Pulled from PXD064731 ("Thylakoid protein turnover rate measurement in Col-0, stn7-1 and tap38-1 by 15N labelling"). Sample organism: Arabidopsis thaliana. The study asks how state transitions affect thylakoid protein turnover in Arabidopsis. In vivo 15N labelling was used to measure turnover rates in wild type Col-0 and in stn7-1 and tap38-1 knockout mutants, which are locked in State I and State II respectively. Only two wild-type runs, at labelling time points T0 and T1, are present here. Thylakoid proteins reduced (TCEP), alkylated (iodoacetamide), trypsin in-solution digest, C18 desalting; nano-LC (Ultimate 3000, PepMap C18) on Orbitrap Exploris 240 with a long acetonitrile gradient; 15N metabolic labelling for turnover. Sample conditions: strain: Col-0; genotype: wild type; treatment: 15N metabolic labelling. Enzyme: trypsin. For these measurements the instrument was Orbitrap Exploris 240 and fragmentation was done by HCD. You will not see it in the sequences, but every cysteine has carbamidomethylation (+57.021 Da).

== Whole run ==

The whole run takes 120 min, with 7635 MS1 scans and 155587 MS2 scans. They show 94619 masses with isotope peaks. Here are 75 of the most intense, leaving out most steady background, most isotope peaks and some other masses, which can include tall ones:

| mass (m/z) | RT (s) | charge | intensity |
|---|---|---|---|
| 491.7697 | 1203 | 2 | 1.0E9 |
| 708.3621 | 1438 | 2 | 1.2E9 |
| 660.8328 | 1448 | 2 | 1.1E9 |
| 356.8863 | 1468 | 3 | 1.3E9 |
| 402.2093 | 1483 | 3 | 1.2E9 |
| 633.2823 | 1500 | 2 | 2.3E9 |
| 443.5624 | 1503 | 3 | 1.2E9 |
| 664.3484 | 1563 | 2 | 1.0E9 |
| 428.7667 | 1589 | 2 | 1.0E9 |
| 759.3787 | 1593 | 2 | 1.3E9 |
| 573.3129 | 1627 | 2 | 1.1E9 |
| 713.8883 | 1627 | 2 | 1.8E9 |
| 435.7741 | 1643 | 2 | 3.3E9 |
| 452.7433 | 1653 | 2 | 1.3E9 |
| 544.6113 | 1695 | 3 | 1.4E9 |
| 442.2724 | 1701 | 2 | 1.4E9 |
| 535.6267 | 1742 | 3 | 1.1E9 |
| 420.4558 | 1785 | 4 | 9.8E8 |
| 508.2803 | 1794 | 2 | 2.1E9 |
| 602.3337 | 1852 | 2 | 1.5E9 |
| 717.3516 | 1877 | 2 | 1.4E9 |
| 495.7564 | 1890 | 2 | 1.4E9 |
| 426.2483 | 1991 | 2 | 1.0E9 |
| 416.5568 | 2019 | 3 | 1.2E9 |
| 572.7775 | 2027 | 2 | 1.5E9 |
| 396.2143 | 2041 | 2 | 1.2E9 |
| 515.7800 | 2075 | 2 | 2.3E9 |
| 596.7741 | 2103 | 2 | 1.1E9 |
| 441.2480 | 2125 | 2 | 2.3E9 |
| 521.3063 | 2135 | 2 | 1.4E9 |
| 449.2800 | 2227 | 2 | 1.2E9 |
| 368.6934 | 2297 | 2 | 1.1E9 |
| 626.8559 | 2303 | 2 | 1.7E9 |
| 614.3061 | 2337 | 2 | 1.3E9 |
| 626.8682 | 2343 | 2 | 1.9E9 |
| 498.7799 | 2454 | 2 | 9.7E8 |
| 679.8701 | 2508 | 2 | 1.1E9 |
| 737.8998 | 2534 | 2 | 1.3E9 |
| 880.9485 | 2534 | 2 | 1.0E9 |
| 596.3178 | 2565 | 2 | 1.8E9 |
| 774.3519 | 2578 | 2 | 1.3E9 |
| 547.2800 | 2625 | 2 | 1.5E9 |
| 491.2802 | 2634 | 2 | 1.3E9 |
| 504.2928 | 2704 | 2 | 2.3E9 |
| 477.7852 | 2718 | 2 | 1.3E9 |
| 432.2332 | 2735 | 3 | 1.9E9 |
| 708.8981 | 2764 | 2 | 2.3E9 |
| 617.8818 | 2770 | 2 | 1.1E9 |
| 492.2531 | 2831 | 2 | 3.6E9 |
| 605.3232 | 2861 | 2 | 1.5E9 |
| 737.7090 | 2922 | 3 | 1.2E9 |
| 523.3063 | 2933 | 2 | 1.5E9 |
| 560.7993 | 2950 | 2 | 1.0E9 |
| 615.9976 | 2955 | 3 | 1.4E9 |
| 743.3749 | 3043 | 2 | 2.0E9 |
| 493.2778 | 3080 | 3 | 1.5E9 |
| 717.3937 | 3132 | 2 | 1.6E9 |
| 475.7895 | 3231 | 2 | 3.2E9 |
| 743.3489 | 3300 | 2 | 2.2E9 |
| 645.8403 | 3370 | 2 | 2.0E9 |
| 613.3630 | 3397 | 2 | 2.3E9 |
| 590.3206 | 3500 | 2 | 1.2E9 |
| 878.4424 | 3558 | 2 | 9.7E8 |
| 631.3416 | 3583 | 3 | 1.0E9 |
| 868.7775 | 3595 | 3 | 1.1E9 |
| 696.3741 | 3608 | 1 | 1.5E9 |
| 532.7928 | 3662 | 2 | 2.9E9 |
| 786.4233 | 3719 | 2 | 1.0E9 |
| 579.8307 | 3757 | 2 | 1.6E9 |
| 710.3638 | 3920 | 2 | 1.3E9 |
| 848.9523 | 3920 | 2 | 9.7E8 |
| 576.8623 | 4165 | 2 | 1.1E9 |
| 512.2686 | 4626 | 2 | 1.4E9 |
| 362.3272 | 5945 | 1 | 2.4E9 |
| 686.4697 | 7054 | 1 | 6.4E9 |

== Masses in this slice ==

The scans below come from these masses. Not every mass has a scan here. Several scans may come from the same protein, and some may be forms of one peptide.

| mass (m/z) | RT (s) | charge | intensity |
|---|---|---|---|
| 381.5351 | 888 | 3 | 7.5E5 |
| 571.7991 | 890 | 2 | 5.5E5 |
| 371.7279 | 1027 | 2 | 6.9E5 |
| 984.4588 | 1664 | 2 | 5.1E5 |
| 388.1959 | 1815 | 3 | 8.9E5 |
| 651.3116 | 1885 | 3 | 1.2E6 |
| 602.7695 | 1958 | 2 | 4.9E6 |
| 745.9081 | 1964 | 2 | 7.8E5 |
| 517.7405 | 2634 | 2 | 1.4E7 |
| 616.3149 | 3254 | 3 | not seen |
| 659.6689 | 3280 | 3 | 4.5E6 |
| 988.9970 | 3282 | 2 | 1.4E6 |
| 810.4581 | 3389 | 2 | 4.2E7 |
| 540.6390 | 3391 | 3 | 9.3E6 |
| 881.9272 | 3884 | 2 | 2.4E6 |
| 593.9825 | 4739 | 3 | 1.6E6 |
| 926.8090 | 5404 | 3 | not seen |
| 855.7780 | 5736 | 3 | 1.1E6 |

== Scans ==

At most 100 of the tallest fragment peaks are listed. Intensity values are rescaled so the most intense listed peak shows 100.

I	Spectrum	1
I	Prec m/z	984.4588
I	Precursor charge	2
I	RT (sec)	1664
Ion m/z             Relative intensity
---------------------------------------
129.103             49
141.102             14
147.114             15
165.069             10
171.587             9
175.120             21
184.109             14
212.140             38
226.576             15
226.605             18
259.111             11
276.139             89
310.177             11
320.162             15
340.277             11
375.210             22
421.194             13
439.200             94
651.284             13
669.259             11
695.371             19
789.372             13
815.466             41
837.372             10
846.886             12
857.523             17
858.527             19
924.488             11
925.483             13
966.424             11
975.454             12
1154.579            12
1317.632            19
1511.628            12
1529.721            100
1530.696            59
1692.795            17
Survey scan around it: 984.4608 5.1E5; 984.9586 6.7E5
Call: M(+15.99)KYPDYTETQSGLQYK 99%
Protein: Peptidyl-prolyl cis-trans isomerase FKBP19, chloroplastic (FKBP19, Q9LYR5)
Assigned peaks: 1529.721 = y13, 439.200 = b3, 276.139 = b2, 1530.696 = b13, 129.103 = y1-H2O, 212.140 = b2-CH4SO, 695.371 = y6, 1317.632 = y11, 1692.795 = y14, 147.114 = y1, 651.284 = b5, 421.194 = b3-H2O, 1154.579 = y10, 846.886 = y14^2, 975.454 = prec-H2O^2, 259.111 = b2-NH3, 924.488 = y8, 310.177 = y2

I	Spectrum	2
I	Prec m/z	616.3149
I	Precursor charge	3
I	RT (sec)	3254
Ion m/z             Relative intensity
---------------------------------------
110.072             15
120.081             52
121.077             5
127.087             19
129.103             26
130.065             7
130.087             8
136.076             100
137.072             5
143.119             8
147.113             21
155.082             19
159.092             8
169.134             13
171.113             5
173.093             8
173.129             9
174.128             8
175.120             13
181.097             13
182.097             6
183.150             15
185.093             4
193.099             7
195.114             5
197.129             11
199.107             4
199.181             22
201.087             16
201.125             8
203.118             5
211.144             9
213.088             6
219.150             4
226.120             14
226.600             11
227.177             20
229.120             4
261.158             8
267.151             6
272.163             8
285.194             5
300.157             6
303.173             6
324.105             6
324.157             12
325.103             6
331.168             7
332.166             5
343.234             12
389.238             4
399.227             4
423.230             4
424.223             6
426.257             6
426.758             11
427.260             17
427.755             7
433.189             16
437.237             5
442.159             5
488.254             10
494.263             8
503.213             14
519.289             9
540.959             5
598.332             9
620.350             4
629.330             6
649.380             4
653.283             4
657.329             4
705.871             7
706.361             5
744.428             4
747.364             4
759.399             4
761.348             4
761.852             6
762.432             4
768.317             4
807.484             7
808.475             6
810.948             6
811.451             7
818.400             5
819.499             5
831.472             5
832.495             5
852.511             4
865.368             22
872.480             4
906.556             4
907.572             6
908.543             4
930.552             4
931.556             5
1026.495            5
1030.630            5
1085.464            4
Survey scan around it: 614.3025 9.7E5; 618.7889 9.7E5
Call: IIVPPELGYPDNDYNK 99%
Protein: Peptidyl-prolyl cis-trans isomerase FKBP19, chloroplastic (FKBP19, Q9LYR5)
Assigned peaks: 136.076 = Imm-Y, 129.103 = y1-H2O, 865.368 = y7, 199.181 = a2, 147.113 = y1, 227.177 = b2, 433.189 = y7^2, 324.157 = internal PPE, 494.263 = internal PPELG, 130.087 = y1-NH3, 261.158 = y2, 424.223 = y3, 300.157 = internal ELG, 761.852 = y13^2 iso1, 819.499 = b8, 442.159 = internal PDND, 437.237 = internal PPEL, 649.380 = b6, 768.317 = y6, 657.329 = internal PPELGY, 653.283 = y5, 761.348 = y13^2, 1085.464 = y9

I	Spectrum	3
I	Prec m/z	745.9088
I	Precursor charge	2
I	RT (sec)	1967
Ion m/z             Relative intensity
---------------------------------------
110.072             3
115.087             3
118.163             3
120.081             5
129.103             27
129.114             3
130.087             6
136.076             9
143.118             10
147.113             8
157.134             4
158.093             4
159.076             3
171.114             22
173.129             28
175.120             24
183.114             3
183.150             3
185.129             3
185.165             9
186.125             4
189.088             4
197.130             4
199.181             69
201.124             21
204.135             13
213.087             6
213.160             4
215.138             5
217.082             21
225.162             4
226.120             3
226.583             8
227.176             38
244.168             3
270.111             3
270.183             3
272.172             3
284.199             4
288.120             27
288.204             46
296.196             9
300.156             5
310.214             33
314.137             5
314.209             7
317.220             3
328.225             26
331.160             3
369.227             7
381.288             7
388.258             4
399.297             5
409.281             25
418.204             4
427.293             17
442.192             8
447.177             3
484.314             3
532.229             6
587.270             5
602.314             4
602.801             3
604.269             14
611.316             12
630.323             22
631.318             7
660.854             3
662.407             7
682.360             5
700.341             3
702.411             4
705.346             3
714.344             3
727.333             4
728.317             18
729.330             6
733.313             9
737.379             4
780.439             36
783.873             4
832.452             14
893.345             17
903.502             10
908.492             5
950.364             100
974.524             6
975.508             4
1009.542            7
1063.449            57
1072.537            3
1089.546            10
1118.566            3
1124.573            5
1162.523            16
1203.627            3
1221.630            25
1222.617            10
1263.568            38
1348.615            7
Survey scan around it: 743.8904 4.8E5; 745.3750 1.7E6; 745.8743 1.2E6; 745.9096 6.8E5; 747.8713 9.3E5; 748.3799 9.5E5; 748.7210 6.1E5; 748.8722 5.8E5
Call: VAVPDTQPLSNPPR 99%
Protein: Protein KINESIN LIGHT CHAIN-RELATED 1 (KLCR1, O81629)
Assigned peaks: 780.439 = y7, 1221.630 = y11, 175.120 = y1, 171.114 = b2, 611.316 = y11^2, 903.502 = b9-H2O, 143.118 = a2, 1009.542 = y9, 369.227 = y3, 1124.573 = y10, 908.492 = y8, 602.314 = y11-H2O^2, 158.093 = y1-NH3, 270.183 = b3, 1203.627 = y11-H2O, 660.854 = y12^2, 602.801 = y11-NH3^2, 272.172 = y2, 129.114 = Imm-R
Apparently also in the isolation window: TDALDAAGNTTAAIGK, 2+, precursor 745.38. Ions: 147.113 = y1, 204.135 = y2, 217.082 = b2, 288.120 = b3, 317.220 = y3, 388.258 = y4, 587.270 = b6, 832.452 = y9, 974.524 = y11

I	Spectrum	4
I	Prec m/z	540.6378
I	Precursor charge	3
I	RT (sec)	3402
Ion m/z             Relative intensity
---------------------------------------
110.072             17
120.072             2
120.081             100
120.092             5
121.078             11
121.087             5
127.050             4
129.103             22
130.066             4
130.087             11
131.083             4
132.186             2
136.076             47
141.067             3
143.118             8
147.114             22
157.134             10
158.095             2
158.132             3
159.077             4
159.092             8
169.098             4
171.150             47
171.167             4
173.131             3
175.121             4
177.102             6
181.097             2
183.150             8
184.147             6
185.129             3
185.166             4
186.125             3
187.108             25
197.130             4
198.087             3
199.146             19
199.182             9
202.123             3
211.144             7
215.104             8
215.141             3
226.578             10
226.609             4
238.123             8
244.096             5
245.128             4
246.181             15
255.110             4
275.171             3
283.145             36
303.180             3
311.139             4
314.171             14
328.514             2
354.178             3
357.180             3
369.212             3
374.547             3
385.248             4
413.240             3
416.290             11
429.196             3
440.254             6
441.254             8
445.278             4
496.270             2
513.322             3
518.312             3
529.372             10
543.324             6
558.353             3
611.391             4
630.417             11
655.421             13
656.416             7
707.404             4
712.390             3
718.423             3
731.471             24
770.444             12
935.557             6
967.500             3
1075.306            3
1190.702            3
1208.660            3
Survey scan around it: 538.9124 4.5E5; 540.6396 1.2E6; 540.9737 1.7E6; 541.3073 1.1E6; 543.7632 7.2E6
Call: VVDVGGGTGFTTLGIVK 99%
Protein: 2-methyl-6-phytyl-1,4-hydroquinone methyltransferase, chloroplastic (VTE3, Q9LY74)
Assigned peaks: 120.081 = Imm-F, 171.150 = a2, 731.471 = y7, 147.114 = y1, 129.103 = y1-H2O, 199.146 = b2, 246.181 = y2, 314.171 = b3, 630.417 = y6, 416.290 = y4, 130.087 = y1-NH3, 529.372 = y5, 935.557 = y9, 385.248 = a4, 413.240 = b4

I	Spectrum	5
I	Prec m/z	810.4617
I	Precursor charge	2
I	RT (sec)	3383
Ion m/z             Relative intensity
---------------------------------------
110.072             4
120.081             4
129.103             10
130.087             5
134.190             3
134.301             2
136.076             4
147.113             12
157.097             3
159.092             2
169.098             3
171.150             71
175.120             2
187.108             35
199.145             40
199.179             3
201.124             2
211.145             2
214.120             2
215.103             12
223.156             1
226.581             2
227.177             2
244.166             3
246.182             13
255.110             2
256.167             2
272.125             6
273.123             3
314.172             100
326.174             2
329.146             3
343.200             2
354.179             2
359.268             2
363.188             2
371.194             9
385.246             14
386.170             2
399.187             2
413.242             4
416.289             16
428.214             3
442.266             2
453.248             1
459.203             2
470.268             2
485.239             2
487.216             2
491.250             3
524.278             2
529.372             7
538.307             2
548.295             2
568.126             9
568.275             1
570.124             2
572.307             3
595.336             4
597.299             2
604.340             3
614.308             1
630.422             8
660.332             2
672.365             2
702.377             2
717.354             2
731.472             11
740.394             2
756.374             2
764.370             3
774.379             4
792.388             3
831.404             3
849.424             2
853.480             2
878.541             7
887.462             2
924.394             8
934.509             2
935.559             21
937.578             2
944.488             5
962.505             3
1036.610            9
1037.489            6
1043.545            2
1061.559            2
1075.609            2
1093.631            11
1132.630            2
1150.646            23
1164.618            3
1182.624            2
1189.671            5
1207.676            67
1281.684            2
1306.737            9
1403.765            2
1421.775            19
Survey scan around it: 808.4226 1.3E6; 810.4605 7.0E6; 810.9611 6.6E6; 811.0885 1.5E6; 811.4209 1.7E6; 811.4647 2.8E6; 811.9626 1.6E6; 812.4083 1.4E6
The same neutral mass as scan 4, at another charge and at about the same time. Recurring here: scan 4's b4, y1, y2, y4, y5, y6, y7 and y9.
Call: VVDVGGGTGFTTLGIVK 99%
Protein: 2-methyl-6-phytyl-1,4-hydroquinone methyltransferase, chloroplastic (VTE3, Q9LY74)
Assigned peaks: 314.172 = b3, 171.150 = a2, 1207.676 = y13, 199.145 = b2, 187.108 = internal VD-CO, 1150.646 = y12, 935.559 = y9, 1421.775 = y15, 416.289 = y4, 385.246 = a4, 246.182 = y2, 147.113 = y1, 215.103 = internal VD, 1093.631 = y11, 731.472 = y7, 129.103 = y1-H2O, 1306.737 = y14, 371.194 = internal VDVG, 1036.610 = y10, 630.422 = y6, 529.372 = y5, 878.541 = y8, 272.125 = internal DVG, 1189.671 = y13-H2O, 130.087 = y1-NH3, 120.081 = Imm-F, 413.242 = b4, 595.336 = y13-H2O^2, 329.146 = internal DVGG, 273.123 = internal GGGT, 604.340 = y13^2, 157.097 = internal VG, 470.268 = b5, 359.268 = y3, 1403.765 = y15-H2O, 214.120 = internal VGG, 702.377 = y15-H2O^2, 442.266 = a5

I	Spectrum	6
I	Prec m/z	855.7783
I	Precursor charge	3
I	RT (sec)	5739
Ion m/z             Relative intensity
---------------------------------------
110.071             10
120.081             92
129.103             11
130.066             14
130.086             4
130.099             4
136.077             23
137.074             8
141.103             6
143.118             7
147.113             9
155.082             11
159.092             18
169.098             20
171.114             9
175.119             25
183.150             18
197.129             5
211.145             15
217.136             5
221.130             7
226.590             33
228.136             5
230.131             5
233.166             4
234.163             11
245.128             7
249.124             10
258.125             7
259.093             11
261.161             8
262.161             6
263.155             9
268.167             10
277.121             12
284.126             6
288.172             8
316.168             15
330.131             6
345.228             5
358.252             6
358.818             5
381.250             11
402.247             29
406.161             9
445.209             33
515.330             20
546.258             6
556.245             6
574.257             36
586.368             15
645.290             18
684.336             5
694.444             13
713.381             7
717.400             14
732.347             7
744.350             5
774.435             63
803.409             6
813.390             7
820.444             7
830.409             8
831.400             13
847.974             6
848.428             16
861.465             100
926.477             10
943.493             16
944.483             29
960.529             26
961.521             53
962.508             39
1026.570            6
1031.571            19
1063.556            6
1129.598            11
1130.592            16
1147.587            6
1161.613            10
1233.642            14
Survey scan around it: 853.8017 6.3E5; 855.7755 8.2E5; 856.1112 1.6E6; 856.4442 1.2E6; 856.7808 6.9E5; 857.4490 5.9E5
Call: FTLGSNEVIPAFEEAVSGMALGGIR 99%
Protein: Peptidyl-prolyl cis-trans isomerase FKBP19, chloroplastic (FKBP19, Q9LYR5)
Assigned peaks: 861.465 = y9, 120.081 = Imm-F, 774.435 = y8, 445.209 = internal PAFE, 402.247 = y4, 944.483 = b9-NH3, 960.529 = y10, 175.119 = y1, 515.330 = y5, 169.098 = internal PA, 1031.571 = y11, 645.290 = internal PAFEEA, 183.150 = internal IP-CO, 848.428 = b8, 943.493 = b9-H2O, 316.168 = internal PAF, 586.368 = y6, 211.145 = internal IP, 717.400 = y7, 831.400 = b8-NH3, 277.121 = internal FE, 381.250 = internal VIPA, 259.093 = internal EE, 1129.598 = b11, 249.124 = b2, 406.161 = internal FEE, 171.114 = internal LG, 830.409 = b8-H2O, 143.118 = internal LG-CO, 221.130 = a2, 330.131 = internal EEA, 141.103 = internal PA-CO, 345.228 = y3, 228.136 = internal LGG

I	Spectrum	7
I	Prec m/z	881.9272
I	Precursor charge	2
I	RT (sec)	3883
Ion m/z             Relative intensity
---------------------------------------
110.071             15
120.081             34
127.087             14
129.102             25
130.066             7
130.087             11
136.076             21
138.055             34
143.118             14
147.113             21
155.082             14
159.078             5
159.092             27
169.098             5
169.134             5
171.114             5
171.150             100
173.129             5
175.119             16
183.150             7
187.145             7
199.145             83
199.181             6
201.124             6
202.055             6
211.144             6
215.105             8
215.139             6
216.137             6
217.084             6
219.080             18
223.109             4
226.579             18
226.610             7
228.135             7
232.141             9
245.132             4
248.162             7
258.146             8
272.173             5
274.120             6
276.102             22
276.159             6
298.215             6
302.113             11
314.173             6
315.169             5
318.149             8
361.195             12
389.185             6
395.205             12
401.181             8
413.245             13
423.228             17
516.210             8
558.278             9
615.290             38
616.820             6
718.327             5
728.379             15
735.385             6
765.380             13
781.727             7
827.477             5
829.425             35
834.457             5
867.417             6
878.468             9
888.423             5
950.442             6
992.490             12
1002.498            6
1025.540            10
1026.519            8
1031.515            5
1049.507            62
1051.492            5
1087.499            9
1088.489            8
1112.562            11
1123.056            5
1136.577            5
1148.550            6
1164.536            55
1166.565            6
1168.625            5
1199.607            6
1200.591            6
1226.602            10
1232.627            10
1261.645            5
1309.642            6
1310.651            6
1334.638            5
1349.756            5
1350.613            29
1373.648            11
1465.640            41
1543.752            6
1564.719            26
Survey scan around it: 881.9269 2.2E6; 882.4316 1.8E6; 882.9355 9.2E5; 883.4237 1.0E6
Call: VVVDWDGYTIGYYGR 99%
Protein: Peptidyl-prolyl cis-trans isomerase FKBP19, chloroplastic (FKBP19, Q9LYR5)
Assigned peaks: 171.150 = a2, 199.145 = b2, 1049.507 = y9, 1164.536 = y10, 1465.640 = y12, 615.290 = y5, 829.425 = y7, 1350.613 = y11, 159.092 = Imm-W, 1564.719 = y13, 136.076 = Imm-Y, 175.119 = y1, 728.379 = y6, 143.118 = internal IG-CO, 413.245 = b4, 395.205 = y3, 992.490 = y8, 302.113 = internal DW, 232.141 = y2, 558.278 = y4, 516.210 = internal VDWD, 401.181 = internal VDW, 215.105 = internal VD, 187.145 = internal TI-CO, 298.215 = b3, 274.120 = internal DW-CO, 314.173 = internal VVD, 215.139 = internal TI, 1148.550 = b10, 171.114 = internal IG, 1031.515 = y9-H2O
Apparently also in the isolation window: AM(+15.99)GIM(+15.99)NSFINDIFEK, 2+, precursor 881.41. Ions: 147.113 = y1, 219.080 = b2, 276.102 = b3, 276.159 = y2, 389.185 = b4, 423.228 = y3, 765.380 = y6, 878.468 = y7, 1025.540 = y8, 1112.562 = y9, 1226.602 = y10, 1373.648 = y11, 1543.752 = y13

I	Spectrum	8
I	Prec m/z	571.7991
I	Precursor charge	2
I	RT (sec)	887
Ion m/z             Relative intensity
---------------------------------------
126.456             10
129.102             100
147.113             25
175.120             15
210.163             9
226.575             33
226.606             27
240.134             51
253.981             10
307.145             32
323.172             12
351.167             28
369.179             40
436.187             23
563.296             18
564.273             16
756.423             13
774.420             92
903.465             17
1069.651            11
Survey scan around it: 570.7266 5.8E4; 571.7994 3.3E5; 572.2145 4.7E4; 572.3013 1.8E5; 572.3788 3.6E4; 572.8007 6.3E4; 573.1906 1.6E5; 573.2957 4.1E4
Call: (-17.03)-QKEPLKECK 99%
Protein: 2-methyl-6-phytyl-1,4-hydroquinone methyltransferase, chloroplastic (VTE3, Q9LY74)
Assigned peaks: 129.102 = y1-H2O, 774.420 = y6, 240.134 = b2, 369.179 = b3, 307.145 = y2, 351.167 = b3-H2O, 147.113 = y1, 436.187 = y3, 903.465 = y7, 564.273 = y4

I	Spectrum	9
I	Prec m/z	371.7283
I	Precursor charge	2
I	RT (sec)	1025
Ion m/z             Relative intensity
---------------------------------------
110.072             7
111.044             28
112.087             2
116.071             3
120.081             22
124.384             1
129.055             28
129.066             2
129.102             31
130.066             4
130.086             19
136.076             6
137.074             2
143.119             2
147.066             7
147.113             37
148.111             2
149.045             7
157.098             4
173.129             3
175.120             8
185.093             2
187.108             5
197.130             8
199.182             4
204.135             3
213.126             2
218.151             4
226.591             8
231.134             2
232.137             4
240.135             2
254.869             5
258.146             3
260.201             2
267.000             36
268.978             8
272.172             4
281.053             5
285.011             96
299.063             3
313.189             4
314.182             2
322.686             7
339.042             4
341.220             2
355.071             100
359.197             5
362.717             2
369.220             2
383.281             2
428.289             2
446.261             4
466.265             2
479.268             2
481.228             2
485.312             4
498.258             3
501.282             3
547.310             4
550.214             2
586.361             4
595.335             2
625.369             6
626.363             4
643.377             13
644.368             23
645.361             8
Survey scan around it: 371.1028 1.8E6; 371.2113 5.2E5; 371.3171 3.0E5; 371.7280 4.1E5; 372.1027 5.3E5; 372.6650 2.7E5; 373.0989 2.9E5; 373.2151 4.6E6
Call: VGTGPIAK 99%
Protein: Peptidyl-prolyl cis-trans isomerase FKBP19, chloroplastic (FKBP19, Q9LYR5)
Assigned peaks: 147.113 = y1, 129.102 = a2, 130.086 = y1-NH3, 643.377 = y7, 625.369 = y7-H2O, 485.312 = y5, 157.098 = b2, 586.361 = y6, 313.189 = y7-H2O^2, 218.151 = y2, 258.146 = b3, 428.289 = y4, 362.717 = prec-H2O^2, 240.135 = b3-H2O

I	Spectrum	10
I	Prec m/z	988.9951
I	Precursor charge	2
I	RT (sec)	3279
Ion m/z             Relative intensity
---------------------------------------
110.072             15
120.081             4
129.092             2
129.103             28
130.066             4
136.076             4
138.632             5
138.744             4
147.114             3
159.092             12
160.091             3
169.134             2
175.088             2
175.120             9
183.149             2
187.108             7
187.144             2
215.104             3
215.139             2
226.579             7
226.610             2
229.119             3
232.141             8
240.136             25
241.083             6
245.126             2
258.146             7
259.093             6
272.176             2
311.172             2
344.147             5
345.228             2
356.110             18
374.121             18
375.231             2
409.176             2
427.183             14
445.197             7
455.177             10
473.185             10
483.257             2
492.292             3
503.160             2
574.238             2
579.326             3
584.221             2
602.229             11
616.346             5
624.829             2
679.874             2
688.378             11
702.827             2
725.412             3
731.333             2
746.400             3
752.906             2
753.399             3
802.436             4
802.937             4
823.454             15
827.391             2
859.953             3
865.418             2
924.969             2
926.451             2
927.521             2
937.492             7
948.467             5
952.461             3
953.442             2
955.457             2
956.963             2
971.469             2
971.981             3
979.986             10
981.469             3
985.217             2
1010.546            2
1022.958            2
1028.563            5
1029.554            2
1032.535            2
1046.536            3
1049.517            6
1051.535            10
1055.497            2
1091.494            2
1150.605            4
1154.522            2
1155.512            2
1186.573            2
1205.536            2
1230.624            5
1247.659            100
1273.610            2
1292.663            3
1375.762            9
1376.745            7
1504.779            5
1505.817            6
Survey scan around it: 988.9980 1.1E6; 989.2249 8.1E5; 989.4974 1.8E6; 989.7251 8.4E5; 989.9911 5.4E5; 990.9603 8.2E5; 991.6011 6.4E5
Call: EEDVEKPVNNPFSFLGR 99%
Protein: 2-methyl-6-phytyl-1,4-hydroquinone methyltransferase, chloroplastic (VTE3, Q9LY74)
Assigned peaks: 1247.659 = y11, 240.136 = internal EK-H2O, 356.110 = b3-H2O, 374.121 = b3, 823.454 = y7, 688.378 = y12^2, 602.229 = b5, 979.986 = prec-H2O^2, 1051.535 = y9, 473.185 = b4, 455.177 = b4-H2O, 1375.762 = y12, 175.120 = y1, 232.141 = y2, 187.108 = internal DV-CO, 445.197 = a4, 937.492 = y8, 258.146 = internal EK, 241.083 = b2-H2O, 259.093 = b2, 1504.779 = y13, 1230.624 = y11-NH3, 344.147 = internal EDV, 120.081 = Imm-F, 1150.605 = y10, 802.937 = y14^2 iso1, 802.436 = y14^2, 215.104 = internal DV, 859.953 = y15^2, 229.119 = internal VE, 492.292 = y4, 579.326 = y5, 752.906 = y13^2, 345.228 = y3, 584.221 = b5-H2O, 1154.522 = b10, 926.451 = b8, 311.172 = internal PVN, 679.874 = y12-NH3^2, 827.391 = b7, 574.238 = a5

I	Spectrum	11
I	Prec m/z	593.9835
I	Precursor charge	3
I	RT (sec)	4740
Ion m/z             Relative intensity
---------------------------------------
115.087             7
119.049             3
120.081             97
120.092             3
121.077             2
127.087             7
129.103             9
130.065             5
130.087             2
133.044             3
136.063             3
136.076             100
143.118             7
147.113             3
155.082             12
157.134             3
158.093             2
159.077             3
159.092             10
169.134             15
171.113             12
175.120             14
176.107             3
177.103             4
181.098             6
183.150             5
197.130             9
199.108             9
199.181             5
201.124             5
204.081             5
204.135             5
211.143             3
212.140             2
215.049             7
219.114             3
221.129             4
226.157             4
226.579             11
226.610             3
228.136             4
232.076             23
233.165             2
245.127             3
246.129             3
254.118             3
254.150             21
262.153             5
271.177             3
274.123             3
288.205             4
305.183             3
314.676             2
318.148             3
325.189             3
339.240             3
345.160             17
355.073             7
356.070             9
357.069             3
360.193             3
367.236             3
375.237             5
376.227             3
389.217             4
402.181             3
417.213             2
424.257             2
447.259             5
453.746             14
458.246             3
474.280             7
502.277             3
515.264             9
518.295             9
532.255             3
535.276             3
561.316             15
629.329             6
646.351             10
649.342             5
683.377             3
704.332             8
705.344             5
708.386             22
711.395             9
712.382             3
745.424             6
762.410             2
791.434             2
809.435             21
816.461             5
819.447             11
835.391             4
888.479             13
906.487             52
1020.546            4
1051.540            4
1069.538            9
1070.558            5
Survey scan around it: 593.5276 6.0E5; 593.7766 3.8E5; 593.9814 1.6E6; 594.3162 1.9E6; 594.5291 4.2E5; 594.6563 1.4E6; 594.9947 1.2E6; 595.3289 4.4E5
Call: ACLIGPVYPTFWLSR 99%
Protein: 2-methyl-6-phytyl-1,4-hydroquinone methyltransferase, chloroplastic (VTE3, Q9LY74)
Assigned peaks: 136.076 = Imm-Y, 120.081 = Imm-F, 906.487 = y7, 232.076 = b2, 708.386 = y5, 254.150 = internal GPV, 809.435 = y6, 345.160 = b3, 169.134 = internal PV-CO, 561.316 = y4, 175.120 = y1, 453.746 = y7^2, 888.479 = y7-H2O, 155.082 = internal GP, 171.113 = internal IG, 159.092 = Imm-W, 197.130 = internal PV, 711.395 = b7, 199.108 = internal PT, 515.264 = b5, 127.087 = internal GP-CO, 143.118 = internal IG-CO, 181.098 = internal PT-H2O, 262.153 = y2, 204.081 = a2, 375.237 = y3, 201.124 = internal LS, 1051.540 = y8-H2O, 458.246 = b4, 274.123 = internal CL, 360.193 = internal PVY, 532.255 = internal PTFW, 535.276 = y8^2, 367.236 = internal IGPV, 246.129 = internal CL-CO, 133.044 = Imm-C(cam), 245.127 = y2-NH3, 158.093 = y1-NH3, 417.213 = internal GPVY
Apparently also in the isolation window: LAM(+15.99)VAFLGFAVQAAATGK, 3+, precursor 594.66. Ions: 147.113 = y1, 204.135 = y2, 305.183 = y3, 447.259 = y5, 518.295 = y6, 646.351 = y7, 649.342 = b6, 745.424 = y8, 816.461 = y9, 819.447 = b8, 1020.546 = y11

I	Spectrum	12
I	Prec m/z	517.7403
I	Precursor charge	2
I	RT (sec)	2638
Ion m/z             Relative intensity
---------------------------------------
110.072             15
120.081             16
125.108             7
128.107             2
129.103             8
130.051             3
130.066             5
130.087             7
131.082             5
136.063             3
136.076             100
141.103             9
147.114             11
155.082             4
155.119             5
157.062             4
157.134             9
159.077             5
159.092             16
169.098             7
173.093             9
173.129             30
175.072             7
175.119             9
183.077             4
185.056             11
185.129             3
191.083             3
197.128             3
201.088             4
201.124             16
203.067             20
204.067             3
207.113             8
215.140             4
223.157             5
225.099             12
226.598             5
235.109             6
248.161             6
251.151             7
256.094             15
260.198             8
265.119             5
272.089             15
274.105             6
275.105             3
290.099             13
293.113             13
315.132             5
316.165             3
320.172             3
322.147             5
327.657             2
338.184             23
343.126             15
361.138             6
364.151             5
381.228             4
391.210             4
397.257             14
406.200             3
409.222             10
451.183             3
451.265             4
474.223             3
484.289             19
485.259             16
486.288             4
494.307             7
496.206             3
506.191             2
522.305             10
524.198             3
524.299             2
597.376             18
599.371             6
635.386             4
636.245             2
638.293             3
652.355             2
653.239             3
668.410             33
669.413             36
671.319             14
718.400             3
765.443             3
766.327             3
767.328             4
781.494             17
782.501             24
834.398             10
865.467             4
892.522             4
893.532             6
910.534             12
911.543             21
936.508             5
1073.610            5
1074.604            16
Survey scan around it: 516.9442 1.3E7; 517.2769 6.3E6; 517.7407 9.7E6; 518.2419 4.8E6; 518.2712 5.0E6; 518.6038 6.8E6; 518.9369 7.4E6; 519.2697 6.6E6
Call: EAYWFYR 99%
Protein: 2-methyl-6-phytyl-1,4-hydroquinone methyltransferase, chloroplastic (VTE3, Q9LY74)
Assigned peaks: 136.076 = Imm-Y, 338.184 = y2, 120.081 = Imm-F, 485.259 = y3, 159.092 = Imm-W, 834.398 = y5, 175.119 = y1, 173.093 = a2, 364.151 = b3, 201.088 = b2, 183.077 = b2-H2O, 320.172 = y2-H2O, 327.657 = y4-NH3^2
Apparently also in the isolation window: LSDSAYEIALSHIK, 3+, precursor 516.28. Ions: 147.114 = y1, 201.124 = b2, 260.198 = y2, 397.257 = y3, 474.223 = b5, 484.289 = y4, 597.376 = y5, 668.410 = y6, 766.327 = b7, 781.494 = y7, 910.534 = y8, 1073.610 = y9

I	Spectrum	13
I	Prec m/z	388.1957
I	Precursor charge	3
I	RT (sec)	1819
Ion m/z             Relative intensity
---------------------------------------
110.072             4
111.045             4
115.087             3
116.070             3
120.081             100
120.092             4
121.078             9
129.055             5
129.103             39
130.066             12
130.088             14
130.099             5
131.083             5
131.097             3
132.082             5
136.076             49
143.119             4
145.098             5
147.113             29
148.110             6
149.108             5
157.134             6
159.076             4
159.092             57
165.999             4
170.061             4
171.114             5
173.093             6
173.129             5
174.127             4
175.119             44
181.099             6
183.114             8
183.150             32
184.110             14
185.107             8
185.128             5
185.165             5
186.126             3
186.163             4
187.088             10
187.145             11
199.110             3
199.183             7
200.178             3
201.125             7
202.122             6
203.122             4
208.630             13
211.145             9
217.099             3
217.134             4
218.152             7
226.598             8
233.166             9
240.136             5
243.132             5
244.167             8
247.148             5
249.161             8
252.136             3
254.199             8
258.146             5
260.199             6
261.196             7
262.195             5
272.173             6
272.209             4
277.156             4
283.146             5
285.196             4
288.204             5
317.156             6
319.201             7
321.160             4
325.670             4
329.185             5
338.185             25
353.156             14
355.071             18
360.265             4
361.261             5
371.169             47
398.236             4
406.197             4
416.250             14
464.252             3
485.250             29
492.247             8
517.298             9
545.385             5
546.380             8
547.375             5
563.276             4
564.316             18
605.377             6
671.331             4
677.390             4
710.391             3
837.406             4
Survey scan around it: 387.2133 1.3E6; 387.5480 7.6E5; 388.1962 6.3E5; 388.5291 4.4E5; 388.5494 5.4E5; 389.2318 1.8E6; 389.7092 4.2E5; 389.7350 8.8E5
Relative to scan 12, the neutral mass is about 128.10 Da heavier. The peaks in common include that scan's y1, y2 and y3. Shifted by that mass: that scan's b2 to 329.185 (b3 here), b3 to 492.247 (b4 here).
Call: KEAYWFYR 99%
Protein: 2-methyl-6-phytyl-1,4-hydroquinone methyltransferase, chloroplastic (VTE3, Q9LY74)
Assigned peaks: 120.081 = Imm-F, 159.092 = Imm-W, 136.076 = Imm-Y, 175.119 = y1, 485.250 = y3, 338.185 = y2, 492.247 = b4, 329.185 = b3, 240.136 = b2-H2O, 258.146 = b2, 243.132 = y3^2, 321.160 = y2-NH3, 671.331 = y4, 464.252 = a4

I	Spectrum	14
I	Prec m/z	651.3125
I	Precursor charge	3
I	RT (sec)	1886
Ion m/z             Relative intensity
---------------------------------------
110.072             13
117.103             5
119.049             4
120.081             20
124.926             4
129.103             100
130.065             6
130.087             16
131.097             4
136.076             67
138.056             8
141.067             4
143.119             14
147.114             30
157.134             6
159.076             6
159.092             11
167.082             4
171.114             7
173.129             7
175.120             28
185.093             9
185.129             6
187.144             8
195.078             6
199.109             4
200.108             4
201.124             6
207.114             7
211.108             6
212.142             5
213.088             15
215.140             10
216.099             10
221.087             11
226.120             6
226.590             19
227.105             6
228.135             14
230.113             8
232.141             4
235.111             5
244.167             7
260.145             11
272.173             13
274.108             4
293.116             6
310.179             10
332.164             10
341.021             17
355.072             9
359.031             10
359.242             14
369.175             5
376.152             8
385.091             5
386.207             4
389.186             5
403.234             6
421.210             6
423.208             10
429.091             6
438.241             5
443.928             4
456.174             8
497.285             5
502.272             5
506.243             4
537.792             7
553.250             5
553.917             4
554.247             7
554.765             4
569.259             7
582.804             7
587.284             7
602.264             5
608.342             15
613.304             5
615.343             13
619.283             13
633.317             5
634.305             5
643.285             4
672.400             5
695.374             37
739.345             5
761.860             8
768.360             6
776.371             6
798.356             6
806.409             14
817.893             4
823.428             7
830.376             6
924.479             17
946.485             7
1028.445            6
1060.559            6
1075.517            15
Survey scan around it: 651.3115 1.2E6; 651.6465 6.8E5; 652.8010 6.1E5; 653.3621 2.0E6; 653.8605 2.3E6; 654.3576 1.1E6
Compared with scan 1, this peptide measures about 15.99 Da lighter. Shared peaks include that scan's y1, y2, y6 and y8. Shifted by that mass: scan 1's b2 to 260.145, b3 to 423.208.
Call: MKYPDYTETQSGLQYK 99%
Protein: Peptidyl-prolyl cis-trans isomerase FKBP19, chloroplastic (FKBP19, Q9LYR5)
Assigned peaks: 129.103 = y1-H2O, 136.076 = Imm-Y, 695.374 = y6, 147.114 = y1, 924.479 = y8, 130.087 = y1-NH3, 608.342 = y5, 806.409 = y7-NH3, 260.145 = b2, 423.208 = b3, 310.179 = y2, 376.152 = internal YPD, 823.428 = y7, 798.356 = b6, 211.108 = y3-NH3^2, 421.210 = y3-NH3, 1028.445 = b8, 438.241 = y3, 386.207 = internal QSGL

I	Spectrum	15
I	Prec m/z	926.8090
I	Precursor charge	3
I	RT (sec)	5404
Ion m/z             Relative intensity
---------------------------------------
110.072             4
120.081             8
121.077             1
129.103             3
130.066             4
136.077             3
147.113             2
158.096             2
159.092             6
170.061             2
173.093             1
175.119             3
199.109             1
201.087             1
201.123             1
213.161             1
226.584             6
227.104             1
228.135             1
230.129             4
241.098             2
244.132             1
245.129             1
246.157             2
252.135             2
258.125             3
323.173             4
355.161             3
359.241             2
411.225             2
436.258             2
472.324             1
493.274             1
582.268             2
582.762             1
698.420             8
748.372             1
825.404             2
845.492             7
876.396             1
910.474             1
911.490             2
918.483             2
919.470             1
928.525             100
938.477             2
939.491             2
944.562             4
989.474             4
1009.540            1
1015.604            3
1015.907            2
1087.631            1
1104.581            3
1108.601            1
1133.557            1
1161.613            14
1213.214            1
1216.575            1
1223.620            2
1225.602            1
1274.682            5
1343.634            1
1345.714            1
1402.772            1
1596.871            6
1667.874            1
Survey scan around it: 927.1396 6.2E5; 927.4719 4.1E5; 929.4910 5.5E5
Call: AEVYFHEIPEQVIDGLIDDAITYK 90%
Protein: Maf-like protein (At5g66550, A0A1P8BDL4)
Assigned peaks: 120.081 = Imm-F, 989.474 = b8, 110.072 = Imm-H, 136.077 = Imm-Y, 129.103 = y1-H2O, 147.113 = y1, 1223.620 = y11, 411.225 = y3, 825.404 = y7, 938.477 = y8, 201.087 = b2, 876.396 = b7, 173.093 = a2, 1108.601 = y10, 1343.634 = b11

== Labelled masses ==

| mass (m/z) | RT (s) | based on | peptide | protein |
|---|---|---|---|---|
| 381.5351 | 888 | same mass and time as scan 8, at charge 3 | (-17.03)-QKEPLKECK | VTE3 |
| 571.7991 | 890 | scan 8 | (-17.03)-QKEPLKECK | VTE3 |
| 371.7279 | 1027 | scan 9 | VGTGPIAK | FKBP19 |
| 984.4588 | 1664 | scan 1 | M(+15.99)KYPDYTETQSGLQYK | FKBP19 |
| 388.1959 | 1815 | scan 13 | KEAYWFYR | VTE3 |
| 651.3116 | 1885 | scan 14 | MKYPDYTETQSGLQYK | FKBP19 |
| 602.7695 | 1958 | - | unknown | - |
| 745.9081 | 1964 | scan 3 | VAVPDTQPLSNPPR | KLCR1 |
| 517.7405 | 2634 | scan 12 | EAYWFYR | VTE3 |
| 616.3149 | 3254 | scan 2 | IIVPPELGYPDNDYNK | FKBP19 |
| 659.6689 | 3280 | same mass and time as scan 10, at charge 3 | EEDVEKPVNNPFSFLGR | VTE3 |
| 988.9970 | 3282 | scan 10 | EEDVEKPVNNPFSFLGR | VTE3 |
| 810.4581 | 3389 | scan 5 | VVDVGGGTGFTTLGIVK | VTE3 |
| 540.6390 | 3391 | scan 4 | VVDVGGGTGFTTLGIVK | VTE3 |
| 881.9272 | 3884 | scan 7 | VVVDWDGYTIGYYGR | FKBP19 |
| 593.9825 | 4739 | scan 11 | ACLIGPVYPTFWLSR | VTE3 |
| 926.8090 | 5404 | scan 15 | AEVYFHEIPEQVIDGLIDDAITYK | Maf-like protein (A0A1P8BDL4) |
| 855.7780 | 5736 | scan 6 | FTLGSNEVIPAFEEAVSGMALGGIR | FKBP19 |

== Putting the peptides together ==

- Scans 1, 2, 6, 7, 9 and 14: 5 peptides of Peptidyl-prolyl cis-trans isomerase FKBP19, chloroplastic (FKBP19, Q9LYR5). These scans cover residues 107-122, 126-133, 138-152, 175-199 and 201-216 of its 256 residues.
- Scans 4, 5, 8, 10, 11, 12 and 13: 6 peptides of 2-methyl-6-phytyl-1,4-hydroquinone methyltransferase, chloroplastic (VTE3, Q9LY74). These scans cover residues 71-78, 114-130, 152-160, 208-222 and 291-307 of its 338 residues.